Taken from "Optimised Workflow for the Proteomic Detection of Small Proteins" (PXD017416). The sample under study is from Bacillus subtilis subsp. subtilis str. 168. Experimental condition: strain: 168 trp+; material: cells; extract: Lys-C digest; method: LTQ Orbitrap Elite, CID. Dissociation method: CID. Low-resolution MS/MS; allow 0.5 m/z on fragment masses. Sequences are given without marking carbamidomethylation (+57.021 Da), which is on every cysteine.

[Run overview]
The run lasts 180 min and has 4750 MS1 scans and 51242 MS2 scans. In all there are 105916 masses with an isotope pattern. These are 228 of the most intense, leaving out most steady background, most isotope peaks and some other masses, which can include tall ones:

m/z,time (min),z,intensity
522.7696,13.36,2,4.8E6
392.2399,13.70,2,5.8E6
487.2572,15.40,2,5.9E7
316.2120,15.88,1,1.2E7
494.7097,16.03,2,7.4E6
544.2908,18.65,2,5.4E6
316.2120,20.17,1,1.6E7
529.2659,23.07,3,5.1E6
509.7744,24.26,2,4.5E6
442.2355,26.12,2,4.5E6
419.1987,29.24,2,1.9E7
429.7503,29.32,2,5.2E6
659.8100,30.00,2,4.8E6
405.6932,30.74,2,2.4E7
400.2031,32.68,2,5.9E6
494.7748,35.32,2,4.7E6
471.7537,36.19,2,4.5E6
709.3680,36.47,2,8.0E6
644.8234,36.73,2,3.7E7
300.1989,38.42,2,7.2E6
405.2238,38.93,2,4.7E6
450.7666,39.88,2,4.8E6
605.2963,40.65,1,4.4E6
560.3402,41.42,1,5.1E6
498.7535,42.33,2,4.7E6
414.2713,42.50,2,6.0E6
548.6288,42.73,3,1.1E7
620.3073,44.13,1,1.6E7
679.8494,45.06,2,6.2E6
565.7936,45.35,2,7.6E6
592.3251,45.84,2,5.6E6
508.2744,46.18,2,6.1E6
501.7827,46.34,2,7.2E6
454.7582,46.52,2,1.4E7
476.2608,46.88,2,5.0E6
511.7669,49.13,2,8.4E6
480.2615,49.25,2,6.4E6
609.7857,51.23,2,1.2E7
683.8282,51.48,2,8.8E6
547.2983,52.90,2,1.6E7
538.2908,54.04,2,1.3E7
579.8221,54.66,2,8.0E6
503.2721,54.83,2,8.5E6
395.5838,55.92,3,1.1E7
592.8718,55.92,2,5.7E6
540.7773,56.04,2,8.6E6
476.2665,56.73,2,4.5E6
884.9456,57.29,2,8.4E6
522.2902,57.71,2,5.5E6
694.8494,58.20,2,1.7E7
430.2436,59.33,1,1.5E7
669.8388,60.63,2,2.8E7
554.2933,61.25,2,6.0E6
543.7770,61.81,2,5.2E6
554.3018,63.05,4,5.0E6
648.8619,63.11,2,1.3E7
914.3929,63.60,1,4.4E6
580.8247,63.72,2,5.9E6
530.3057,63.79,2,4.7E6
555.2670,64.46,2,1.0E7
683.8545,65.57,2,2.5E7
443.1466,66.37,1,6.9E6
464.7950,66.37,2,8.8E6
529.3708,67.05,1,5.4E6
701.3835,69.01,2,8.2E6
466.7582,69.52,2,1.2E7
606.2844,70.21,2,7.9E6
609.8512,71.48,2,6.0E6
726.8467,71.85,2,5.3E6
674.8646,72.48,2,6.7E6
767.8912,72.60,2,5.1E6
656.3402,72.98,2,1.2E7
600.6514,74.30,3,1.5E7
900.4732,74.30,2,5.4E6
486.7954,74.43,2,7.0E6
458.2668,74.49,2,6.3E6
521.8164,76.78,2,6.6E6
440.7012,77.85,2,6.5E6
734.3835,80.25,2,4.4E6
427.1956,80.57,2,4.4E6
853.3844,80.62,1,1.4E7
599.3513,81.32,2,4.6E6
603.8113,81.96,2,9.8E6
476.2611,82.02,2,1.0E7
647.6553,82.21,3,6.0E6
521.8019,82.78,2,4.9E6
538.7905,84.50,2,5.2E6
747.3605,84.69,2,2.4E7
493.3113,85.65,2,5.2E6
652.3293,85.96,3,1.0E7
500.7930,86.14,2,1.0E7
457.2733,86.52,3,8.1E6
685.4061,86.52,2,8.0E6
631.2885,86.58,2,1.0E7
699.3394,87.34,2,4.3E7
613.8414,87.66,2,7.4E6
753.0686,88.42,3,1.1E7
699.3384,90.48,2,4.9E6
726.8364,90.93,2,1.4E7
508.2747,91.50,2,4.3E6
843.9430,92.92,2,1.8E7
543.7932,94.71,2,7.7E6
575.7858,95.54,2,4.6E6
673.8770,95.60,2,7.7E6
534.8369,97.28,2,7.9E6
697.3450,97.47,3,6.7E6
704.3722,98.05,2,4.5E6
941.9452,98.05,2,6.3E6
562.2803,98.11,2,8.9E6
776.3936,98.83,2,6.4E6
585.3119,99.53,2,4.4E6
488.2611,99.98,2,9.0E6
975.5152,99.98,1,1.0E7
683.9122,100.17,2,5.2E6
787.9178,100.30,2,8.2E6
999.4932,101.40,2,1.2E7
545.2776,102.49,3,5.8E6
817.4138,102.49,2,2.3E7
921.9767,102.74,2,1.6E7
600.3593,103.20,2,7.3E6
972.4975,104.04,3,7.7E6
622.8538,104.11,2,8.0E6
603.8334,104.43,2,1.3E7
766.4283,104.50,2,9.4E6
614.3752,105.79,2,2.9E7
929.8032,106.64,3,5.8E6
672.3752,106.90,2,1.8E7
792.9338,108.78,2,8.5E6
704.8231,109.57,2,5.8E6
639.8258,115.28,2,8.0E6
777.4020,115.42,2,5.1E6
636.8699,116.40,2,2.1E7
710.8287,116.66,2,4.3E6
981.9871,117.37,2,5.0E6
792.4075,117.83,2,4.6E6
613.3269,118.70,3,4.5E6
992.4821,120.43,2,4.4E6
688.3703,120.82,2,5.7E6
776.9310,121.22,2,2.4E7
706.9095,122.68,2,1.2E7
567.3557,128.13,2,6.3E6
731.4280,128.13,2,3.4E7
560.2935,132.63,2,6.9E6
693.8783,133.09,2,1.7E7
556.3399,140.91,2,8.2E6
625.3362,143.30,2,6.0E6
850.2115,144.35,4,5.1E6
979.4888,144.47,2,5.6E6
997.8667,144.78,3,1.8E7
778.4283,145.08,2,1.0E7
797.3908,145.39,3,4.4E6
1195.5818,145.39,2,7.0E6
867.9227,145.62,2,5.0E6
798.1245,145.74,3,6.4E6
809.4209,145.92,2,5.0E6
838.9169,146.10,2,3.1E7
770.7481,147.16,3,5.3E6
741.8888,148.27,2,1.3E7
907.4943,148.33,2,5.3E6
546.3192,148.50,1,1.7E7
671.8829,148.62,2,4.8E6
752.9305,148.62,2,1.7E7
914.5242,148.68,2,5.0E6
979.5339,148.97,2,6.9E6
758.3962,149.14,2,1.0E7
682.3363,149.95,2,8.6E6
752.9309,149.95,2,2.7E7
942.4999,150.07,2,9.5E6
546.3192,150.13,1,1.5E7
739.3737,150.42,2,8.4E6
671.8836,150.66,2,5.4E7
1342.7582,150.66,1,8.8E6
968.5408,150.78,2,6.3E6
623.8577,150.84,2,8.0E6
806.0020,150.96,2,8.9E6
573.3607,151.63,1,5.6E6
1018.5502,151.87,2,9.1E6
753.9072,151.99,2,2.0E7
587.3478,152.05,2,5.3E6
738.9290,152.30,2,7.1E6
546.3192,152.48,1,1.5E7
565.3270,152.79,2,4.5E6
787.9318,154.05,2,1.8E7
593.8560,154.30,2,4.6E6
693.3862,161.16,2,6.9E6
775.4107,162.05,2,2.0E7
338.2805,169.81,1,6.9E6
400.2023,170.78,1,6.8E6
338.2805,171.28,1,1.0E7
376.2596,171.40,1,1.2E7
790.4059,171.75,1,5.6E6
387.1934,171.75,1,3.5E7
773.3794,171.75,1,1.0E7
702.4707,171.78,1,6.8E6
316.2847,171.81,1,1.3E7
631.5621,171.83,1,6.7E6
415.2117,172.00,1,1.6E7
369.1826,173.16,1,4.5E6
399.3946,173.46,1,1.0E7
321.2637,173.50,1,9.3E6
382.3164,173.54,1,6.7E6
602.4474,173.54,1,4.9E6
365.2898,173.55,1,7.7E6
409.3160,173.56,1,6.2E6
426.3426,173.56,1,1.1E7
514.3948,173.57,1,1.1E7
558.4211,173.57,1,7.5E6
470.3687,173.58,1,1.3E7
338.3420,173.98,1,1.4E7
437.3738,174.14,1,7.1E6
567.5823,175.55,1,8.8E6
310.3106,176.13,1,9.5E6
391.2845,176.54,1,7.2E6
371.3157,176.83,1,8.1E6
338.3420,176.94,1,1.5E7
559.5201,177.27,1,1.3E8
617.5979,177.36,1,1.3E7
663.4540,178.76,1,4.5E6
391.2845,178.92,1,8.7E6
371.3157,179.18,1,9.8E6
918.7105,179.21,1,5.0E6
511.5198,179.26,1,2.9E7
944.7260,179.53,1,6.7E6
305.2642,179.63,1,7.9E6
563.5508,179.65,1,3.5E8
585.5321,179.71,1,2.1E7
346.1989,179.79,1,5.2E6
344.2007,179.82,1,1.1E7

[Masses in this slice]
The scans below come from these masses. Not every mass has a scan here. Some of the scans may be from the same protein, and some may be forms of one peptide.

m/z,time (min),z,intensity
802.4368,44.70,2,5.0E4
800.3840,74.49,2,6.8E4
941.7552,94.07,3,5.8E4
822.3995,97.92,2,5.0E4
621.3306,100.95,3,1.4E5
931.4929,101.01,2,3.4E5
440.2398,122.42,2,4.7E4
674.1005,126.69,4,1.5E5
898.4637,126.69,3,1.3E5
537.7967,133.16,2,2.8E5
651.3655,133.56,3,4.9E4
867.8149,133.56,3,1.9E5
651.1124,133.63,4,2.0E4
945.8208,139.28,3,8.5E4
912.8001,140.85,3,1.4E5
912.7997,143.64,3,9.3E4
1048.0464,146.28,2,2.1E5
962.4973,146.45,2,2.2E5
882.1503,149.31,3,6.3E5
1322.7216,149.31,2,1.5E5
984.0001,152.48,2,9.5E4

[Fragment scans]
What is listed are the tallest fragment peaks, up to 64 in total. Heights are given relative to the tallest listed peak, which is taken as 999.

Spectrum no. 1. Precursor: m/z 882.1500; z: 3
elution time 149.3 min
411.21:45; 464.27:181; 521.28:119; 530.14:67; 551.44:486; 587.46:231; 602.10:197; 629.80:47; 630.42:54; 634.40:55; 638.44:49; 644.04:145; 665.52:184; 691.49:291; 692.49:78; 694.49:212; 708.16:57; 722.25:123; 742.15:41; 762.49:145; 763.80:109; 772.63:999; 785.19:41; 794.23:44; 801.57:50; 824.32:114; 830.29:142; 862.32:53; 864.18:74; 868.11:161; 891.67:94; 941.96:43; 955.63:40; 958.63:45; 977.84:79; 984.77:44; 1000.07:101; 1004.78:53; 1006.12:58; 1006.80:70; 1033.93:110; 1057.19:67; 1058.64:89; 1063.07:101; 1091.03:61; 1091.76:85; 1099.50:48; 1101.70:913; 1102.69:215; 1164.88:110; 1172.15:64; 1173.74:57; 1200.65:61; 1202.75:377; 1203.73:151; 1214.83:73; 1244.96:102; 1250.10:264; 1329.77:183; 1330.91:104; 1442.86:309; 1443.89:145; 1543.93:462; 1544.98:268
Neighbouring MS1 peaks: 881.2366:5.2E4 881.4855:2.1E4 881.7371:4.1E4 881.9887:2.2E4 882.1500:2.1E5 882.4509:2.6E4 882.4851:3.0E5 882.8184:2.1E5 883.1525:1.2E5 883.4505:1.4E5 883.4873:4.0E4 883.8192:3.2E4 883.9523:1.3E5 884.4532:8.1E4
Peak labels: 464.27: y4 | 521.28: y5 +G | 634.40: y6 +I | 691.49: y7 +G | 762.49: y8 +A | 891.67: y9 +E | 1004.78: y10 +I | 1101.70: y11 +P | 551.44: y11^2+ | 1202.75: y12 +T | 602.10: y12^2+ | 794.23: y15^2+ +RDI | 1244.96: y23^2+ | 830.29: y23^3+ | 587.46: b5 | 1058.64: b9 | 1214.83: b10 +R | 1329.77: b11 +D | 665.52: b11^2+ | 1442.86: b12 +I | 722.25: b12^2+ | 1543.93: b13 +T | 772.63: b13^2+ | 941.96: b16^2+ +PIE | 977.84: b17^2+ +A | 1006.12: b18^2+ +G | 1091.03: b20^2+ +IG | 1164.88: b21^2+ +F | 1250.10: b23^2+ +AV | 785.19: y15-18^2+ | 692.49: y7 isotope | 1102.69: y11 isotope | 1203.73: y12 isotope | 1330.91: b11 isotope | 1443.89: b12 isotope | 1544.98: b13 isotope
ID: (carb)-LPLYGQELTRDITPIEAGIGFAVK, probability 85%

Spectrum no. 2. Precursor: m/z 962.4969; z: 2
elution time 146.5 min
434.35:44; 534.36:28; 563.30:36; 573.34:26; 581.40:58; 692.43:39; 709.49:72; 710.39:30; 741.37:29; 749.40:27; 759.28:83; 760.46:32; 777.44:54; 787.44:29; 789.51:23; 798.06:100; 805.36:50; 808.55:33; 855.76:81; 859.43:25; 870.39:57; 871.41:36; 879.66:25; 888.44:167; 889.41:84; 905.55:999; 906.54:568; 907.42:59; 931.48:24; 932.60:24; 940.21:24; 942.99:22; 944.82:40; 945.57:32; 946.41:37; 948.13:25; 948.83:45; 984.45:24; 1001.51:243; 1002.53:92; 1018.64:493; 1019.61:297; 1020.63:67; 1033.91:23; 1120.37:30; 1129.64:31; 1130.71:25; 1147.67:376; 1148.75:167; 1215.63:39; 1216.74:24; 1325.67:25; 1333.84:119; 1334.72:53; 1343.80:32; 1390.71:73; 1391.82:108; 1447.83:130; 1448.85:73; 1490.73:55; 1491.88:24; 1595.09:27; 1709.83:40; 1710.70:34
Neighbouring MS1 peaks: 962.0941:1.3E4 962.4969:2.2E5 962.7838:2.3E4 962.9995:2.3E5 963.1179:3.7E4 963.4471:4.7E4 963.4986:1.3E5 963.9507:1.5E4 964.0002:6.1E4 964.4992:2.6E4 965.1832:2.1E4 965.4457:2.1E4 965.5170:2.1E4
Peak labels: 434.35: y4 | 581.40: y5 +F | 709.49: y6 +Q | 808.55: y7 +V | 905.55: y8 +P | 1018.64: y9 +L | 1147.67: y10 +E | 1333.84: y11 +W | 1390.71: y12 +G | 1447.83: y13 +G | 798.06: y14^2+ +F | 1709.83: y15 +D | 855.76: y15^2+ | 534.36: b5 | 777.44: b7 +GW | 1215.63: b11 | 1343.80: b12 +Q | 1490.73: b13 +F | 692.43: y6-17 | 1129.64: y10-18 | 573.34: b6-18 | 759.28: b7-18 | 888.44: b8-18 | 1001.51: b9-18 | 1325.67: b12-18 | 749.40: a7 | 710.39: y6 isotope | 760.46: b7-18 isotope | 889.41: b8-18 isotope | 1002.53: b9-18 isotope | 1148.75: y10 isotope | 1216.74: b11 isotope | 1334.72: y11 isotope | 1448.85: y13 isotope | 1491.88: b13 isotope | 1710.70: y15 isotope
ID: TIDFGGWELPVQFSSIK, probability 99%

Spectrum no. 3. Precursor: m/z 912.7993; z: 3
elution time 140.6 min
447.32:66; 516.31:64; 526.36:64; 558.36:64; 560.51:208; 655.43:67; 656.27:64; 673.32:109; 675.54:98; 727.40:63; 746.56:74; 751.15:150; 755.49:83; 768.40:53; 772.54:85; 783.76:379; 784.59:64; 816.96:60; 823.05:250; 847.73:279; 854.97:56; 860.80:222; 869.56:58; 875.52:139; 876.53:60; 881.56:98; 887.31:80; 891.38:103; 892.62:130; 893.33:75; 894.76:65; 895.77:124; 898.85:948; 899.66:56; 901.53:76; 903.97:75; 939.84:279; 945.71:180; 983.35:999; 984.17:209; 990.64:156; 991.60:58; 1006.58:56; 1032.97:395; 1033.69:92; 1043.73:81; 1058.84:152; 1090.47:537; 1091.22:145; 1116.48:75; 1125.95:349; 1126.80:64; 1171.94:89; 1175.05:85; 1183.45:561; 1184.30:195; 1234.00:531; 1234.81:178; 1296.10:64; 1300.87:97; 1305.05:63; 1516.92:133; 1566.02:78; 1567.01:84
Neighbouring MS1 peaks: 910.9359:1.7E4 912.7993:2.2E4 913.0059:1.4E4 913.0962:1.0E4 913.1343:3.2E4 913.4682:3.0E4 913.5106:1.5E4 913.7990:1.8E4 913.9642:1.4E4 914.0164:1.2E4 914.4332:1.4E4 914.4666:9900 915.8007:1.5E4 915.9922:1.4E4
Peak labels: 447.32: y4 | 560.51: y5 +I | 675.54: y6 +D | 746.56: y7 +A | 875.52: y8 +E | 990.64: y9 +D | 1566.02: y14 | 783.76: y14^2+ | 847.73: y15^2+ +K | 903.97: y16^2+ +L | 939.84: y17^2+ +A | 983.35: y18^2+ +S | 1032.97: y19^2+ +V | 1090.47: y20^2+ +D | 727.40: y20^3+ | 1125.95: y21^2+ +A | 751.15: y21^3+ | 1183.45: y22^2+ +D | 1234.00: y23^2+ +T | 823.05: y23^3+ | 860.80: y24^3+ +L | 558.36: b5 | 673.32: b6 +D | 772.54: b7 +V | 1043.73: b10 +SAL | 1171.94: b11 +K | 1296.10: b24^2+ | 655.43: b6-18 | 755.49: b7-17 | 876.53: y8 isotope | 991.60: y9 isotope | 1567.01: y14 isotope
ID: (carb)-NLTDADVSALKPFAFIDEADISGRK, probability 70%

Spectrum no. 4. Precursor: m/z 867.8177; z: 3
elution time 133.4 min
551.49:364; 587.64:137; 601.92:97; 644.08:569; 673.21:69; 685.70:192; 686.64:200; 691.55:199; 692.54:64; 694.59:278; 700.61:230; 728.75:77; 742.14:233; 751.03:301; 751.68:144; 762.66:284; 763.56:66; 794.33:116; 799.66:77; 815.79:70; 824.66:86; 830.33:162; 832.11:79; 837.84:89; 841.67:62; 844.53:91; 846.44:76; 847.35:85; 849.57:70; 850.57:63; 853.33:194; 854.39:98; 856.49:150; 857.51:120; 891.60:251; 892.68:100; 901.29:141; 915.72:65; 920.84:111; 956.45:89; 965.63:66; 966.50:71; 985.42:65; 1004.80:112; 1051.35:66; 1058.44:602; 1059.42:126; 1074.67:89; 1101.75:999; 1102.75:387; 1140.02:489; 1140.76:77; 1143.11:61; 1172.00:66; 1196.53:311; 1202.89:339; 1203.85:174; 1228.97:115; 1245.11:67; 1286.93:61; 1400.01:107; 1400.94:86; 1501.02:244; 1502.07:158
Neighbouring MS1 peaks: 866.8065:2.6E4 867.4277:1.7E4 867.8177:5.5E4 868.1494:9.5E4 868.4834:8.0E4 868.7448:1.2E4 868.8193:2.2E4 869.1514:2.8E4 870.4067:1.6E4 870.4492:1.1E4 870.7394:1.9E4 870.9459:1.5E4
Compared with scan 1, this peptide measures about 43.00 Da lighter. The peaks in common include that scan's y10, y11, y11^2+, y12, y12^2+, y15^2+, y23^2+ and y23^3+. Shifted by that mass, divided by the ion's charge: scan 1's b10 to 1172.00, b11 to 1286.93, b11^2+ to 644.08, b12 to 1400.01, b12^2+ to 700.61.
Peak labels: 691.55: y7 | 762.66: y8 +A | 891.60: y9 +E | 1004.80: y10 +I | 1101.75: y11 +P | 551.49: y11^2+ | 1202.89: y12 +T | 601.92: y12^2+ | 794.33: y15^2+ +RDI | 844.53: y16^2+ +T | 901.29: y17^2+ +L | 965.63: y18^2+ +E | 1058.44: y20^2+ +GQ | 1140.02: y21^2+ +Y | 1196.53: y22^2+ +L | 1245.11: y23^2+ +P | 830.33: y23^3+ | 1172.00: b10 | 1286.93: b11 +D | 644.08: b11^2+ | 1400.01: b12 +I | 700.61: b12^2+ | 1501.02: b13 +T | 751.03: b13^2+ | 799.66: b14^2+ +P | 920.84: b16^2+ +IE | 956.45: b17^2+ +A | 742.14: b13-18^2+ | 847.35: b15-18^2+ | 692.54: y7 isotope | 763.56: y8 isotope | 892.68: y9 isotope | 1102.75: y11 isotope | 1203.85: y12 isotope | 1400.94: b12 isotope | 1502.07: b13 isotope
ID: LPLYGQELTRDITPIEAGIGFAVK, probability 99%

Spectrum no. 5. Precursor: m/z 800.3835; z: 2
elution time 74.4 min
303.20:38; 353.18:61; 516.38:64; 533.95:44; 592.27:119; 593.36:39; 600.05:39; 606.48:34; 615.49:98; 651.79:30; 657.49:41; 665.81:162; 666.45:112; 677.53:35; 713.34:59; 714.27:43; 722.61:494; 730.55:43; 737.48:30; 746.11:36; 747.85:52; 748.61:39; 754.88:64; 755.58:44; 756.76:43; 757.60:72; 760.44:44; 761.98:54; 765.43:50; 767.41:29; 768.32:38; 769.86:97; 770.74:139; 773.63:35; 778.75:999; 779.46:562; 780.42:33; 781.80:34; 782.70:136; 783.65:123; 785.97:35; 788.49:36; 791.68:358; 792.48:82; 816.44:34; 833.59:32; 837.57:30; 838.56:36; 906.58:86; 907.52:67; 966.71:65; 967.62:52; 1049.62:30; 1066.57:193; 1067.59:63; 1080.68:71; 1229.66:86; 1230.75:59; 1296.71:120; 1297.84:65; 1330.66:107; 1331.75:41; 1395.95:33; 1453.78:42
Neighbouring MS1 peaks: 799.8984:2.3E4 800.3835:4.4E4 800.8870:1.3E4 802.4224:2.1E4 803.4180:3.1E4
Peak labels: 592.27: y4 | 906.58: y8 | 1066.57: y9 +C | 533.95: y9^2+ | 1229.66: y10 +Y | 615.49: y10^2+ | 1330.66: y11 +T | 665.81: y11^2+ | 722.61: y12^2+ +L | 1453.78: b12 | 788.49: y7-17 | 1049.62: y9-17 | 516.38: b4-18 | 666.45: a5 | 767.41: a6 | 1296.71: a11 | 791.68: precursor-18^2+ | 593.36: y4 isotope | 1067.59: y9 isotope | 1230.75: y10 isotope | 1331.75: y11 isotope
ID: (carb)-ILTYCTGGVRCEK, probability 85%

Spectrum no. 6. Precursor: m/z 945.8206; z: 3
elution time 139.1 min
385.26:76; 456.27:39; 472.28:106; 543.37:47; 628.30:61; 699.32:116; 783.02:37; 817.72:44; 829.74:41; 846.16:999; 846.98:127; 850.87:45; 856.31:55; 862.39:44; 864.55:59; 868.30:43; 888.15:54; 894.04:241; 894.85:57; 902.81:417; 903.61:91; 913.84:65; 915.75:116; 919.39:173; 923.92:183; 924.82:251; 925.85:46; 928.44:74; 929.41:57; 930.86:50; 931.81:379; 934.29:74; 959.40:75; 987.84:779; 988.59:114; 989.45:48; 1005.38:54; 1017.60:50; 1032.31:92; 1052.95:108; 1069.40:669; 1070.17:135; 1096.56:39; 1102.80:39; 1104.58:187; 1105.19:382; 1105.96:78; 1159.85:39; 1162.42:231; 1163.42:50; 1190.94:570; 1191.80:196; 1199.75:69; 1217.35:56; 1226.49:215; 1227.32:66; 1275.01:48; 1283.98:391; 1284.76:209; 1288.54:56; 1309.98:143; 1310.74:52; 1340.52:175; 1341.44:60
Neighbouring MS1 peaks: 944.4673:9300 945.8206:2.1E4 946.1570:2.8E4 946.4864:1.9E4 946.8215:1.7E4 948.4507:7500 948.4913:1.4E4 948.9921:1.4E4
Peak labels: 864.55: y7 | 846.16: y15^2+ | 902.81: y16^2+ +I | 987.84: y18^2+ +GL | 1069.40: y19^2+ +Y | 1104.58: y20^2+ +A | 1162.42: y21^2+ +D | 1190.94: y22^2+ +G | 1226.49: y23^2+ +A | 1283.98: y24^2+ +D | 1340.52: y25^2+ +I | 385.26: b3 +(carb)-IID | 456.27: b4 +A | 628.30: b6 +GD | 699.32: b7 +A | 862.39: b8 +Y | 919.39: b9 +G | 1032.31: b10 +L | 850.87: b17^2+ | 1309.98: b24^2+
ID: (carb)-IIDAGDAYGLIPCGLGARDTLRFEAK, probability 90%

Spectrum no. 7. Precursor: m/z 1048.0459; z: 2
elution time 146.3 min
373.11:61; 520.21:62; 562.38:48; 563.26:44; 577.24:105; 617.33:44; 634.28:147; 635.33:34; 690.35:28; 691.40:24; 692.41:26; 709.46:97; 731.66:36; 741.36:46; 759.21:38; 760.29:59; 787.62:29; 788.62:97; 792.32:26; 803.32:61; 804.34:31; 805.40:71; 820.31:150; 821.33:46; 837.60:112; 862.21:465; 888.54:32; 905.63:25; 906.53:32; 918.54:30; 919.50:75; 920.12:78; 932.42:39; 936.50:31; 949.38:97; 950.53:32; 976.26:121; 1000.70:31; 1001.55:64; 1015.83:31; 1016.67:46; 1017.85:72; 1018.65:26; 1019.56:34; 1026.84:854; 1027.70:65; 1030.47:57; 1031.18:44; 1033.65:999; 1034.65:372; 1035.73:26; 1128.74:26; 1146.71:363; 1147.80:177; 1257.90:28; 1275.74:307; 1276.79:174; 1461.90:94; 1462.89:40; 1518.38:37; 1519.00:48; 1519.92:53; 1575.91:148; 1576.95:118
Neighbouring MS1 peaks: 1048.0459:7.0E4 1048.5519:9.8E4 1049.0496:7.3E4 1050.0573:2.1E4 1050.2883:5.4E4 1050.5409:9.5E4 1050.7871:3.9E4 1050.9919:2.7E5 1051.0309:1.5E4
Peak labels: 562.38: y5 | 709.46: y6 +F | 837.60: y7 +Q | 936.50: y8 +V | 1033.65: y9 +P | 1146.71: y10 +L | 1275.74: y11 +E | 1461.90: y12 +W | 1575.91: y14 +GG | 788.62: y14^2+ | 862.21: y15^2+ +F | 976.26: y17^2+ +ID | 373.11: b3 +(carb)-TID | 520.21: b4 +F | 577.24: b5 +G | 634.28: b6 +G | 820.31: b7 +W | 949.38: b8 +E | 692.41: y6-17 | 918.54: y8-18 | 1016.67: y9-17 | 1128.74: y10-18 | 803.32: b7-17 | 932.42: b8-17 | 792.32: a7 | 635.33: b6 isotope | 804.34: b7-17 isotope | 821.33: b7 isotope | 950.53: b8 isotope | 1034.65: y9 isotope | 1147.80: y10 isotope | 1276.79: y11 isotope | 1462.89: y12 isotope | 1576.95: y14 isotope
ID: (carb)-TIDFGGWELPVQFSSIKK, probability 90%

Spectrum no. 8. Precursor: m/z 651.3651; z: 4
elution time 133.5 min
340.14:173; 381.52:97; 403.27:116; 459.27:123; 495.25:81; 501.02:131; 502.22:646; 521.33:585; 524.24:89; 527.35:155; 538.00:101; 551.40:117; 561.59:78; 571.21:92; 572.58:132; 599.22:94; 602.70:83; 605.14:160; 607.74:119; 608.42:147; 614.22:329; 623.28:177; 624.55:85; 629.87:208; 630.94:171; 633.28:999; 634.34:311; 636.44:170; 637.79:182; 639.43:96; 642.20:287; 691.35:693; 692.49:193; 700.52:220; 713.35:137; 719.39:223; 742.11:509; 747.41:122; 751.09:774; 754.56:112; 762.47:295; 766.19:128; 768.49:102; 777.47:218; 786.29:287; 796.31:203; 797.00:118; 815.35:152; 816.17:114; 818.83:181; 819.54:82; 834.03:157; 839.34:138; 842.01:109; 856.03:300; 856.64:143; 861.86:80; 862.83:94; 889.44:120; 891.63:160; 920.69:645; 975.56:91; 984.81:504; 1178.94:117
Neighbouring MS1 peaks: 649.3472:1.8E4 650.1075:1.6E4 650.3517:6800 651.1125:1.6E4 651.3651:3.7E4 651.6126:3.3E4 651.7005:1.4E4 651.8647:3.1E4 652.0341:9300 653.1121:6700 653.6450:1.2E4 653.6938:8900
Peak labels: 521.33: y5 | 691.35: y7 +GI | 762.47: y8 +A | 891.63: y9 +E | 551.40: y11^2+ +PI | 700.52: b12^2+ | 751.09: b13^2+ +T | 856.03: b15^2+ +PI | 920.69: b16^2+ +E | 984.81: b18^2+ +AG | 1178.94: b22^2+ | 742.11: b13-18^2+ | 692.49: y7 isotope
ID: LPLYGQELTRDITPIEAGIGFAVK isolated at M+1, probability 90%

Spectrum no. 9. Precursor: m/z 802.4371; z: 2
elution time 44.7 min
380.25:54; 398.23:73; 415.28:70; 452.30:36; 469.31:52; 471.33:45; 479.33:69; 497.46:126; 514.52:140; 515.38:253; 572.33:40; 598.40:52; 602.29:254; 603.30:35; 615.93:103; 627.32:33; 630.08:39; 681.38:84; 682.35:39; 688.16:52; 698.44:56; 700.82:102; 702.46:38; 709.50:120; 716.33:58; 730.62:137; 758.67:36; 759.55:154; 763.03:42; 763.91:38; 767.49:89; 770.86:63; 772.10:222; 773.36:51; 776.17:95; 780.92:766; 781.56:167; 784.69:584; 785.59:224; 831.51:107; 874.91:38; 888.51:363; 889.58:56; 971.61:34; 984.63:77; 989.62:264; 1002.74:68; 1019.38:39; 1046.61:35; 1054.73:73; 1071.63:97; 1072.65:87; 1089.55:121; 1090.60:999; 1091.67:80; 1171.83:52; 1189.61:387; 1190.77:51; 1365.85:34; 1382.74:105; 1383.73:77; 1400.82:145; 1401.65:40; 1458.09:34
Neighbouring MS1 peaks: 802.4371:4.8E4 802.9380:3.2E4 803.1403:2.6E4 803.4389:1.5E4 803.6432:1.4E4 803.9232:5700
Peak labels: 515.38: y5 | 602.29: y6 +S | 730.62: y7 +Q | 831.51: y8 +T | 888.51: y9 +G | 989.62: y10 +T | 1090.60: y11 +T | 1189.61: y12 +V | 709.50: y14^2+ +GK(carb) | 415.28: b4 | 514.52: b5 +V | 716.33: b7 +TT | 773.36: b8 +G | 1089.55: b11 +TQS | 1400.82: b14 +PTL | 971.61: y10-18 | 1171.83: y12-18 | 398.23: b4-17 | 598.40: b6-17 | 698.44: b7-18 | 984.63: b10-18 | 1071.63: b11-18 | 1382.74: b14-18 | 497.46: y5-18 or b5-17 | 603.30: y6 isotope | 889.58: y9 isotope | 1091.67: y11 isotope | 1190.77: y12 isotope | 1401.65: b14 isotope
ID: SVGK(carb)VTTGTQSPTLGK, probability 75% / (carb)-SVGKVTTGTQSPTLGK, probability 10%
The peaks do not settle the modification site.

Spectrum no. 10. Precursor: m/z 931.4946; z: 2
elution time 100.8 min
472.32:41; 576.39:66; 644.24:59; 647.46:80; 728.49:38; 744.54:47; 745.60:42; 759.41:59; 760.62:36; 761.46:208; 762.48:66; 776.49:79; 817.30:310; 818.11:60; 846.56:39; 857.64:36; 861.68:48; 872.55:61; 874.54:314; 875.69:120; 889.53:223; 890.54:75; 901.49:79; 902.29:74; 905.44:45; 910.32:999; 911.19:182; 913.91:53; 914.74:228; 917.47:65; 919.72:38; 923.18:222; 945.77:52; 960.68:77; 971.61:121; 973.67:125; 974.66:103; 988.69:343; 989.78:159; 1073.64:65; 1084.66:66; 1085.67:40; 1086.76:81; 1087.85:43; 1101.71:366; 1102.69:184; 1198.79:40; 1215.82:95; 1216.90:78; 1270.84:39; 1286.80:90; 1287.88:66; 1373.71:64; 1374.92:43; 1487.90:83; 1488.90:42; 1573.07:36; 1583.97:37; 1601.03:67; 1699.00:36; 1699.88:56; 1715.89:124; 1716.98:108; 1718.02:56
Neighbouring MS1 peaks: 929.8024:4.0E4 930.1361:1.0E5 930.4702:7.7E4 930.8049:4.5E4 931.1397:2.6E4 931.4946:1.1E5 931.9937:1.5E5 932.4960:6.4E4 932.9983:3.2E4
Peak labels: 576.39: y5 | 647.46: y6 +A | 761.46: y7 +N | 874.54: y8 +I | 973.67: y9 +V | 1086.76: y10 +L | 817.30: y14^2+ | 776.49: b6 | 889.53: b7 +L | 988.69: b8 +V | 1101.71: b9 +I | 1215.82: b10 +N | 1286.80: b11 +A | 1373.71: b12 +S | 1487.90: b13 +N | 1601.03: b14 +I | 1715.89: b15 +D | 857.64: y8-17 | 759.41: b6-17 | 872.55: b7-17 | 971.61: b8-17 | 1084.66: b9-17 | 1198.79: b10-17 | 1583.97: b14-17 | 1699.00: b15-17 | 861.68: a7 | 960.68: a8 | 762.48: y7 isotope | 875.69: y8 isotope | 890.54: b7 isotope | 989.78: b8 isotope | 1085.67: b9-17 isotope | 1087.85: y10 isotope | 1102.69: b9 isotope | 1216.90: b10 isotope | 1287.88: b11 isotope | 1488.90: b13 isotope | 1716.98: b15 isotope
ID: (carb)-GENRYLLVINASNIDK, probability 85%

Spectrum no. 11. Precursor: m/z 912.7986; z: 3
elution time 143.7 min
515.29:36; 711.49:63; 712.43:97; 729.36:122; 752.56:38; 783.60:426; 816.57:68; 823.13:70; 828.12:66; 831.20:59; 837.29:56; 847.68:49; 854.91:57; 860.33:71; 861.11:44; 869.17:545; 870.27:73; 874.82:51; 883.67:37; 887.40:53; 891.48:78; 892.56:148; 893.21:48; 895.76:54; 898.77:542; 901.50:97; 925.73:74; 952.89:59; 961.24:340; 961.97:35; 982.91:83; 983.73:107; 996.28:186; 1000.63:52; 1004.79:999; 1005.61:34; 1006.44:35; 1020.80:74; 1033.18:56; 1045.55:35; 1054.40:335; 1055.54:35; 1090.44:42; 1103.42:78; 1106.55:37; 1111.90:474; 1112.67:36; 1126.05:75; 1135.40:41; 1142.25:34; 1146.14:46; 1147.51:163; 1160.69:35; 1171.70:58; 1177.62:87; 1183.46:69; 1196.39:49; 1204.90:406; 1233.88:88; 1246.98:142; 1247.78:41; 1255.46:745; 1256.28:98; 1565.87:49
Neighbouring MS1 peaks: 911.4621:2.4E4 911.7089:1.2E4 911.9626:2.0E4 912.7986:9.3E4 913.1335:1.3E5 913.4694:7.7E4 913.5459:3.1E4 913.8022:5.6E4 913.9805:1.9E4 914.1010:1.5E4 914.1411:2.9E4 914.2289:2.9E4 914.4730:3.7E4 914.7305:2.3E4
Peak labels: 1103.42: y10 | 1565.87: y14 | 783.60: y14^2+ | 869.17: y15^2+ +K(carb) | 925.73: y16^2+ +L | 961.24: y17^2+ +A | 1004.79: y18^2+ +S | 1054.40: y19^2+ +V | 1111.90: y20^2+ +D | 1147.51: y21^2+ +A | 1204.90: y22^2+ +D | 1255.46: y23^2+ +T | 515.29: b5 | 729.36: b7 +DV | 816.57: b8 +S | 887.40: b9 +A | 1000.63: b10 +L | 1171.70: b11 +K(carb) | 996.28: b18^2+ | 712.43: b7-17
ID: NLTDADVSALK(carb)PFAFIDEADISGRK, probability 90%

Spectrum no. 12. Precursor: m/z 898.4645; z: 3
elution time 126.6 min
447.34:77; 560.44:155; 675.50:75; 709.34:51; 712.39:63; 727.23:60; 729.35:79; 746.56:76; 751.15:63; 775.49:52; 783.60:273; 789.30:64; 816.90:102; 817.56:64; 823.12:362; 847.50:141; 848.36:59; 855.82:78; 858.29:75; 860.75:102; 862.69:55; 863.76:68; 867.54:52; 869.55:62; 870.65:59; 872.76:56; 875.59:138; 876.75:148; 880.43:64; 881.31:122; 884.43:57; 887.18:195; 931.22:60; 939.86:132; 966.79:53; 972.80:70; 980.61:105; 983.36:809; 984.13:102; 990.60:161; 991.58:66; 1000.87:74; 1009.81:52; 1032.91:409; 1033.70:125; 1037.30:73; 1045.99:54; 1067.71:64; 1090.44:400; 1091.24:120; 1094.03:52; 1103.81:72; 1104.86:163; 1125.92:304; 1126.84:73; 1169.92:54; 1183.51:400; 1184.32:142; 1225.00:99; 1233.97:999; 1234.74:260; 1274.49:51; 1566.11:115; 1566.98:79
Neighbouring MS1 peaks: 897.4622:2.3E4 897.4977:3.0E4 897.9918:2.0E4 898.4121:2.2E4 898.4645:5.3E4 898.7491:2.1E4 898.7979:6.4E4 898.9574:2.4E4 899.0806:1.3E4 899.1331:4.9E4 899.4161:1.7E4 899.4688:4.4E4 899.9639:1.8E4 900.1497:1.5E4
Against scan 11, this peptide measures about 43.00 Da lighter. Recurring here: scan 11's b7 and y14^2+. Shifted by that mass, divided by the ion's charge: scan 11's y15^2+ to 847.50, y17^2+ to 939.86, y18^2+ to 983.36, y19^2+ to 1032.91, y20^2+ to 1090.44.
Peak labels: 447.34: y4 | 560.44: y5 +I | 675.50: y6 +D | 746.56: y7 +A | 875.59: y8 +E | 990.60: y9 +D | 783.60: y14^2+ | 847.50: y15^2+ +K | 939.86: y17^2+ +AL | 983.36: y18^2+ +S | 1032.91: y19^2+ +V | 1090.44: y20^2+ +D | 1125.92: y21^2+ +A | 1183.51: y22^2+ +D | 1233.97: y23^2+ +T | 823.12: y23^3+ | 860.75: y24^3+ +L | 729.35: b7 | 1067.71: b20^2+ | 712.39: b7-17 | 869.55: b9-18 | 991.58: y9 isotope
ID: NLTDADVSALKPFAFIDEADISGRK, probability 99%

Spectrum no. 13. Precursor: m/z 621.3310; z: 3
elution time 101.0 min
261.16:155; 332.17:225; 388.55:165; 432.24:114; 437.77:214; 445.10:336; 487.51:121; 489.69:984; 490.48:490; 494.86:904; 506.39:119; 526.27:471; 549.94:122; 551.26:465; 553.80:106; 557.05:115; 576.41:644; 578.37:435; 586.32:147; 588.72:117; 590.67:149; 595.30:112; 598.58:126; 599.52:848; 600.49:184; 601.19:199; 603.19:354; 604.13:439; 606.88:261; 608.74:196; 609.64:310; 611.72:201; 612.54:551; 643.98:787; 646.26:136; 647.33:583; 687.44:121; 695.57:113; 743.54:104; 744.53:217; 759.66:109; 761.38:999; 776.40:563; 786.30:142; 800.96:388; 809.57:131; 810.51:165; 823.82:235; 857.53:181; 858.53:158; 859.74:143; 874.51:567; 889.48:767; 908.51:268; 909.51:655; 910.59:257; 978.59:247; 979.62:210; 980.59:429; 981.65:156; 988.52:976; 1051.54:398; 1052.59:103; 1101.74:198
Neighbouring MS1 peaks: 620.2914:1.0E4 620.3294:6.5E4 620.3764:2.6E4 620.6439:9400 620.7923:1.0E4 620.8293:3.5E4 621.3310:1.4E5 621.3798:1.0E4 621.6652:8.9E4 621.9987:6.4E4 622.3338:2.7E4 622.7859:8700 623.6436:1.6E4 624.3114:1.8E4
Same neutral mass as scan 10, at another charge and at about the same time. Shared peaks include that scan's b6, b7, b8, b9, y5, y6, y7 and y8.
Peak labels: 576.41: y5 | 647.33: y6 +A | 761.38: y7 +N | 874.51: y8 +I | 437.77: y8^2+ | 487.51: y9^2+ +V | 332.17: b5^2+ | 776.40: b6 +L | 889.48: b7 +L | 988.52: b8 +V | 494.86: b8^2+ | 1101.74: b9 +I | 551.26: b9^2+ | 643.98: b11^2+ +NA | 687.44: b12^2+ +S | 744.53: b13^2+ +N | 800.96: b14^2+ +I | 646.26: b5-17 | 599.52: b10-18^2+
ID: (carb)-GENRYLLVINASNIDK, probability 75%

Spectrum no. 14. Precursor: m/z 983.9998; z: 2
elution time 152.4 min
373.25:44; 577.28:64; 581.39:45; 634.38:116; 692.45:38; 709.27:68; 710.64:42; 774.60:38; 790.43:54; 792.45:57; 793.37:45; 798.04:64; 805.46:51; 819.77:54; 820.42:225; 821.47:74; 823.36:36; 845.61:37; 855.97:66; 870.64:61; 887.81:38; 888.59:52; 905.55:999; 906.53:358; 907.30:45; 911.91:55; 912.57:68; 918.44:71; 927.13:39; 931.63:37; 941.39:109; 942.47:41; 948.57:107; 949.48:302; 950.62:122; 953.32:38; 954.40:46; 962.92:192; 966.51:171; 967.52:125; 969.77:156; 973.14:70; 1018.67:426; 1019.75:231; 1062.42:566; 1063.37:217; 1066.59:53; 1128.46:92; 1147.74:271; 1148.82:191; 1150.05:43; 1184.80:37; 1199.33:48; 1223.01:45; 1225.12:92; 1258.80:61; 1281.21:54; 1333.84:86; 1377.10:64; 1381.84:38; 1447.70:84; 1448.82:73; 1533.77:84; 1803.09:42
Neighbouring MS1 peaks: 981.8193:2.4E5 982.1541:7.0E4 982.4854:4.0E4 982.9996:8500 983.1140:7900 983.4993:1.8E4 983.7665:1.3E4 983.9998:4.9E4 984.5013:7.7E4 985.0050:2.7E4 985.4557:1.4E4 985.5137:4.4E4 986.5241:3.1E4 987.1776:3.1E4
Against scan 2, this peptide measures about 43.01 Da heavier. The peaks in common include that scan's y5, y8, y9, y10, y11, y13 and y14^2+. Shifted by that mass: scan 2's b5 to 577.28, b7 to 820.42, b11 to 1258.80, b13 to 1533.77.
Peak labels: 581.39: y5 | 905.55: y8 +PVQ | 1018.67: y9 +L | 1147.74: y10 +E | 1333.84: y11 +W | 1447.70: y13 +GG | 798.04: y14^2+ +F | 373.25: b3 +(carb)-TID | 577.28: b5 +FG | 634.38: b6 +G | 820.42: b7 +W | 949.48: b8 +E | 1062.42: b9 +L | 1258.80: b11 +PV | 1533.77: b13 +QF | 692.45: y6-17 | 790.43: y7-18 | 888.59: y8-17 | 792.45: a7 | 821.47: b7 isotope | 906.53: y8 isotope | 950.62: b8 isotope | 1019.75: y9 isotope | 1063.37: b9 isotope | 1148.82: y10 isotope | 1448.82: y13 isotope
ID: (carb)-TIDFGGWELPVQFSSIK, probability 90%

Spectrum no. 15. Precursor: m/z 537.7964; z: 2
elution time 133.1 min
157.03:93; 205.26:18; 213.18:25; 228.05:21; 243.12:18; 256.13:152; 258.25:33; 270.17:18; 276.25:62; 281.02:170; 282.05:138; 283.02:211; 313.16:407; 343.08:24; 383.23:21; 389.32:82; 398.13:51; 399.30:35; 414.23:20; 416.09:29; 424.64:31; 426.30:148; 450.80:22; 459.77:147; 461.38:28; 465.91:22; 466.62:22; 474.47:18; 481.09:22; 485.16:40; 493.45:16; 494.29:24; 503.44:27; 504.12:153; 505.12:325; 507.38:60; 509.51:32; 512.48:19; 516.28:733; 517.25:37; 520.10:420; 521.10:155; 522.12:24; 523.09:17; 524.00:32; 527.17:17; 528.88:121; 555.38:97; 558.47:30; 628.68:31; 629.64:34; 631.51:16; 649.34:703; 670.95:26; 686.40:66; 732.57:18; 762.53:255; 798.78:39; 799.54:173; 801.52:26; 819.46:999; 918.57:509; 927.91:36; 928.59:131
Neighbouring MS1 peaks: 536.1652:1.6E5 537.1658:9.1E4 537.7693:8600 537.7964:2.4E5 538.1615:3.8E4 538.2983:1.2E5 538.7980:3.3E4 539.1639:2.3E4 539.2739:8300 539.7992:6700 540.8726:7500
Peak labels: 276.25: y2 +EK | 389.32: y3 +I | 649.34: y5 +EM | 762.53: y6 +L | 819.46: y7 +G | 918.57: y8 +V | 459.77: y8^2+ | 157.03: b1 +(carb)-L | 256.13: b2 +V | 313.16: b3 +G | 426.30: b4 +L | 555.38: b5 +E | 686.40: b6 +M | 799.54: b7 +I | 928.59: b8 +E | 258.25: y2-18 | 801.52: y7-18 | 528.88: precursor-18^2+
ID: (carb)-LVGLEMIEK, probability 90%

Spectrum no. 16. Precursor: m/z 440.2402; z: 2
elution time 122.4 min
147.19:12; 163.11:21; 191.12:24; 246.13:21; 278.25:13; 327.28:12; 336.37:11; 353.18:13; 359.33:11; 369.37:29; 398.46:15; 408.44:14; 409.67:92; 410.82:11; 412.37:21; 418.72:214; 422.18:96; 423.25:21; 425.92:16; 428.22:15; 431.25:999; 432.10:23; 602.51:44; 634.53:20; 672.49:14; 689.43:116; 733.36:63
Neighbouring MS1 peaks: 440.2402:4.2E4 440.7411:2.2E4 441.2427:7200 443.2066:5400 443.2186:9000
Peak labels: 147.19: y1 +K | 246.13: y2 +V | 359.33: y3 +L | 602.51: y5 +GW | 689.43: y6 +S | 191.12: b1 +(carb)-F | 634.53: b5 | 733.36: b6 +V | 163.11: a1 | 431.25: precursor-18^2+
ID: (carb)-FSGWLVK, probability 90%

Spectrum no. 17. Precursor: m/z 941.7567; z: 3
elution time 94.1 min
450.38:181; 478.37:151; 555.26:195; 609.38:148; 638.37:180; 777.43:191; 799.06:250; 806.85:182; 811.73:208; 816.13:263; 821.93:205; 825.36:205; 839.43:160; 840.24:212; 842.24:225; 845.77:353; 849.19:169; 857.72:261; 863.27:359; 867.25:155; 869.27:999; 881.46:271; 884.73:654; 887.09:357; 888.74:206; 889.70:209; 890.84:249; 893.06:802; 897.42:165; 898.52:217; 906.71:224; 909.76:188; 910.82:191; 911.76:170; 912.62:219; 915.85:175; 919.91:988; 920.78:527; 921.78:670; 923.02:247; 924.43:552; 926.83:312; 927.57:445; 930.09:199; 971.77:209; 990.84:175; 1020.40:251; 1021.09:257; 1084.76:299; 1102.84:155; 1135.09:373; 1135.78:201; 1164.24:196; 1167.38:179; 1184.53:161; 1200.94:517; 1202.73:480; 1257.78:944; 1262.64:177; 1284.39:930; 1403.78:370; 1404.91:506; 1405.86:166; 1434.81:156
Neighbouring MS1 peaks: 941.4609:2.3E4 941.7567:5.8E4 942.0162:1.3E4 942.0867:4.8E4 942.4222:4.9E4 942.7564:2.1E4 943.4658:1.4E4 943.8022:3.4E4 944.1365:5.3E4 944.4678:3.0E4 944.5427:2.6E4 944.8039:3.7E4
Peak labels: 890.84: y17^2+ | 1020.40: y19^2+ +EE | 1084.76: y20^2+ +E | 1135.09: y21^2+ +T | 1200.94: y22^2+ +M | 1257.78: y23^2+ +N | 884.73: y24^3+ +H | 555.26: b4 | 799.06: b13^2+ | 926.83: b16^2+ +AAI | 990.84: b17^2+ +E | 821.93: b21^3+ | 845.77: b22^3+ +A | 869.27: b23^3+ +A | 893.06: b24^3+ +A | 825.36: y8-18 or b14-18^2+
ID: (carb)-EHNMTEEEVNARLAAIETEDHAAAE, probability 40%

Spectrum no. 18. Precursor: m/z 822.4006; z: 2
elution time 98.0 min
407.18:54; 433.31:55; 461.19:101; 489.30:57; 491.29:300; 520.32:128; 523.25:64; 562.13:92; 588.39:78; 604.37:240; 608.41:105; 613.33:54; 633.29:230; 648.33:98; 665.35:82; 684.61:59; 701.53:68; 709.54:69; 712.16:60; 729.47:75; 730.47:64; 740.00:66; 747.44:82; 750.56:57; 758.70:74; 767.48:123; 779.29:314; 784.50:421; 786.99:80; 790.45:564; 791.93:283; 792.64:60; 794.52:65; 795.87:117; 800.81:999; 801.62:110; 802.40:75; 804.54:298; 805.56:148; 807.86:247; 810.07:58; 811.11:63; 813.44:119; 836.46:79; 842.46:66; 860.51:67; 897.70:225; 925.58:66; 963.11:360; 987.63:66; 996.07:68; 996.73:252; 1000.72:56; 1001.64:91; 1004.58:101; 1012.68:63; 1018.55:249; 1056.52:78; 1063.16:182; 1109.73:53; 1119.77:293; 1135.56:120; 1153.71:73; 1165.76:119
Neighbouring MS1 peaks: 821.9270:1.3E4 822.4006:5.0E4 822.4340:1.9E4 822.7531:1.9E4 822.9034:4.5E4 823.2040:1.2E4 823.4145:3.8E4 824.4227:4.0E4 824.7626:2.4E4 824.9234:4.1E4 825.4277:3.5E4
Peak labels: 491.29: y4 | 604.37: y5 +L | 790.45: y7 +SV | 1018.55: y9 +GK(carb) | 1165.76: y10 +F | 1153.71: b10 | 461.19: b4-18 | 608.41: b5-18 | 665.35: b6-18 | 836.46: b7-18 | 1135.56: b10-18 | 813.44: precursor-18^2+
ID: ESDFFGK(carb)SVLSEQK, probability 40%

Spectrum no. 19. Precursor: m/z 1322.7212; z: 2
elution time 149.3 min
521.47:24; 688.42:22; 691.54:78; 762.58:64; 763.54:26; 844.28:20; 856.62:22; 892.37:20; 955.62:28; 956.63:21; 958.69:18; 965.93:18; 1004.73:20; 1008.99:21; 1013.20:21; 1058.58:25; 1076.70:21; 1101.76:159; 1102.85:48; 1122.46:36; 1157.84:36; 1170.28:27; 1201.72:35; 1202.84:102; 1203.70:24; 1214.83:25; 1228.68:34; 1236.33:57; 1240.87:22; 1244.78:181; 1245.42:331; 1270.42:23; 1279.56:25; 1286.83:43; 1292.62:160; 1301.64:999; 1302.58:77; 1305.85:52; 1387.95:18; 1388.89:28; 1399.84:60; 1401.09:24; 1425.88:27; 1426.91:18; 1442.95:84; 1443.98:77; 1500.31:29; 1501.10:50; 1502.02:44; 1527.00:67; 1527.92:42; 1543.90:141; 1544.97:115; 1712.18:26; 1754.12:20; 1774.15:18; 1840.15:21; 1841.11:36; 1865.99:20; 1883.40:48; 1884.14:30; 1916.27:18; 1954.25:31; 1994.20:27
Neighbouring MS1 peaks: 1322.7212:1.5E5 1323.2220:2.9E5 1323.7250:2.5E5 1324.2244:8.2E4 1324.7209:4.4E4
The same neutral mass as scan 1, in a different charge state and at about the same time. The peaks in common include scan 1's b13, y5, y7, y8, y10, y11, y12 and y23^2+.
Peak labels: 521.47: y5 | 691.54: y7 +GI | 762.58: y8 +A | 1004.73: y10 +IE | 1101.76: y11 +P | 1202.84: y12 +T | 1244.78: y23^2+ | 1058.58: b9 | 1214.83: b10 +R | 1442.95: b12 +DI | 1543.90: b13 +T | 1754.12: b15 +PI | 1954.25: b17 +EA | 1425.88: b12-17 | 1527.00: b13-17 | 1865.99: b16-17 | 1994.20: b18-17 | 763.54: y8 isotope | 1102.85: y11 isotope | 1203.70: y12 isotope | 1426.91: b12-17 isotope | 1443.98: b12 isotope | 1527.92: b13-17 isotope | 1544.97: b13 isotope
ID: (carb)-LPLYGQELTRDITPIEAGIGFAVK, probability 85%

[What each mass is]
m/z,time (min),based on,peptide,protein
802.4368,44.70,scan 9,SVGK(carb)VTTGTQSPTLGK (site uncertain),gcvT
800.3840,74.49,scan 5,(carb)-ILTYCTGGVRCEK,trhO
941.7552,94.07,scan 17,(carb)-EHNMTEEEVNARLAAIETEDHAAAE (only a guess),"trhO, if the peptide is right"
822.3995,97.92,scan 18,ESDFFGK(carb)SVLSEQK (only a guess),"gcvT, if the peptide is right"
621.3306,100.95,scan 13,(carb)-GENRYLLVINASNIDK (uncertain),"gcvT, if the peptide is right"
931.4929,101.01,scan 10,(carb)-GENRYLLVINASNIDK,gcvT
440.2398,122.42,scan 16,(carb)-FSGWLVK,trhO
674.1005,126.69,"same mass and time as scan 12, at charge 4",NLTDADVSALKPFAFIDEADISGRK,gcvT
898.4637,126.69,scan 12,NLTDADVSALKPFAFIDEADISGRK,gcvT
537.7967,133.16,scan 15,(carb)-LVGLEMIEK,gcvT
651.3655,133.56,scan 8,LPLYGQELTRDITPIEAGIGFAVK isolated at M+1,gcvT
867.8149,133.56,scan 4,LPLYGQELTRDITPIEAGIGFAVK,gcvT
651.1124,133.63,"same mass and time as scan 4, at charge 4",LPLYGQELTRDITPIEAGIGFAVK,gcvT
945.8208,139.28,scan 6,(carb)-IIDAGDAYGLIPCGLGARDTLRFEAK,gcvT
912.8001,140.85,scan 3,(carb)-NLTDADVSALKPFAFIDEADISGRK (uncertain),"gcvT, if the peptide is right"
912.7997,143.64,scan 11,NLTDADVSALK(carb)PFAFIDEADISGRK,gcvT
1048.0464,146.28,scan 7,(carb)-TIDFGGWELPVQFSSIKK,gcvT
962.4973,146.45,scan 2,TIDFGGWELPVQFSSIK,gcvT
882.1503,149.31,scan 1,(carb)-LPLYGQELTRDITPIEAGIGFAVK,gcvT
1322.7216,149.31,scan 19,(carb)-LPLYGQELTRDITPIEAGIGFAVK,gcvT
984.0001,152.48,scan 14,(carb)-TIDFGGWELPVQFSSIK,gcvT

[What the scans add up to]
- Scans 1, 2, 4, 6, 7, 8, 9, 10, 11, 12, 14, 15 and 19: 8 peptides of Aminomethyltransferase (gcvT, P54378). These scans cover residues 18-35, 104-119, 157-181, 211-260, 285-293 and 308-323 of its 362 residues. Scans 3, 13 and 18 may belong here too.
- Scans 5 and 16: 2 peptides of tRNA uridine(34) hydroxylase (trhO, O31457). These scans cover residues 175-194 of its 322 residues. Scan 17 may belong here too.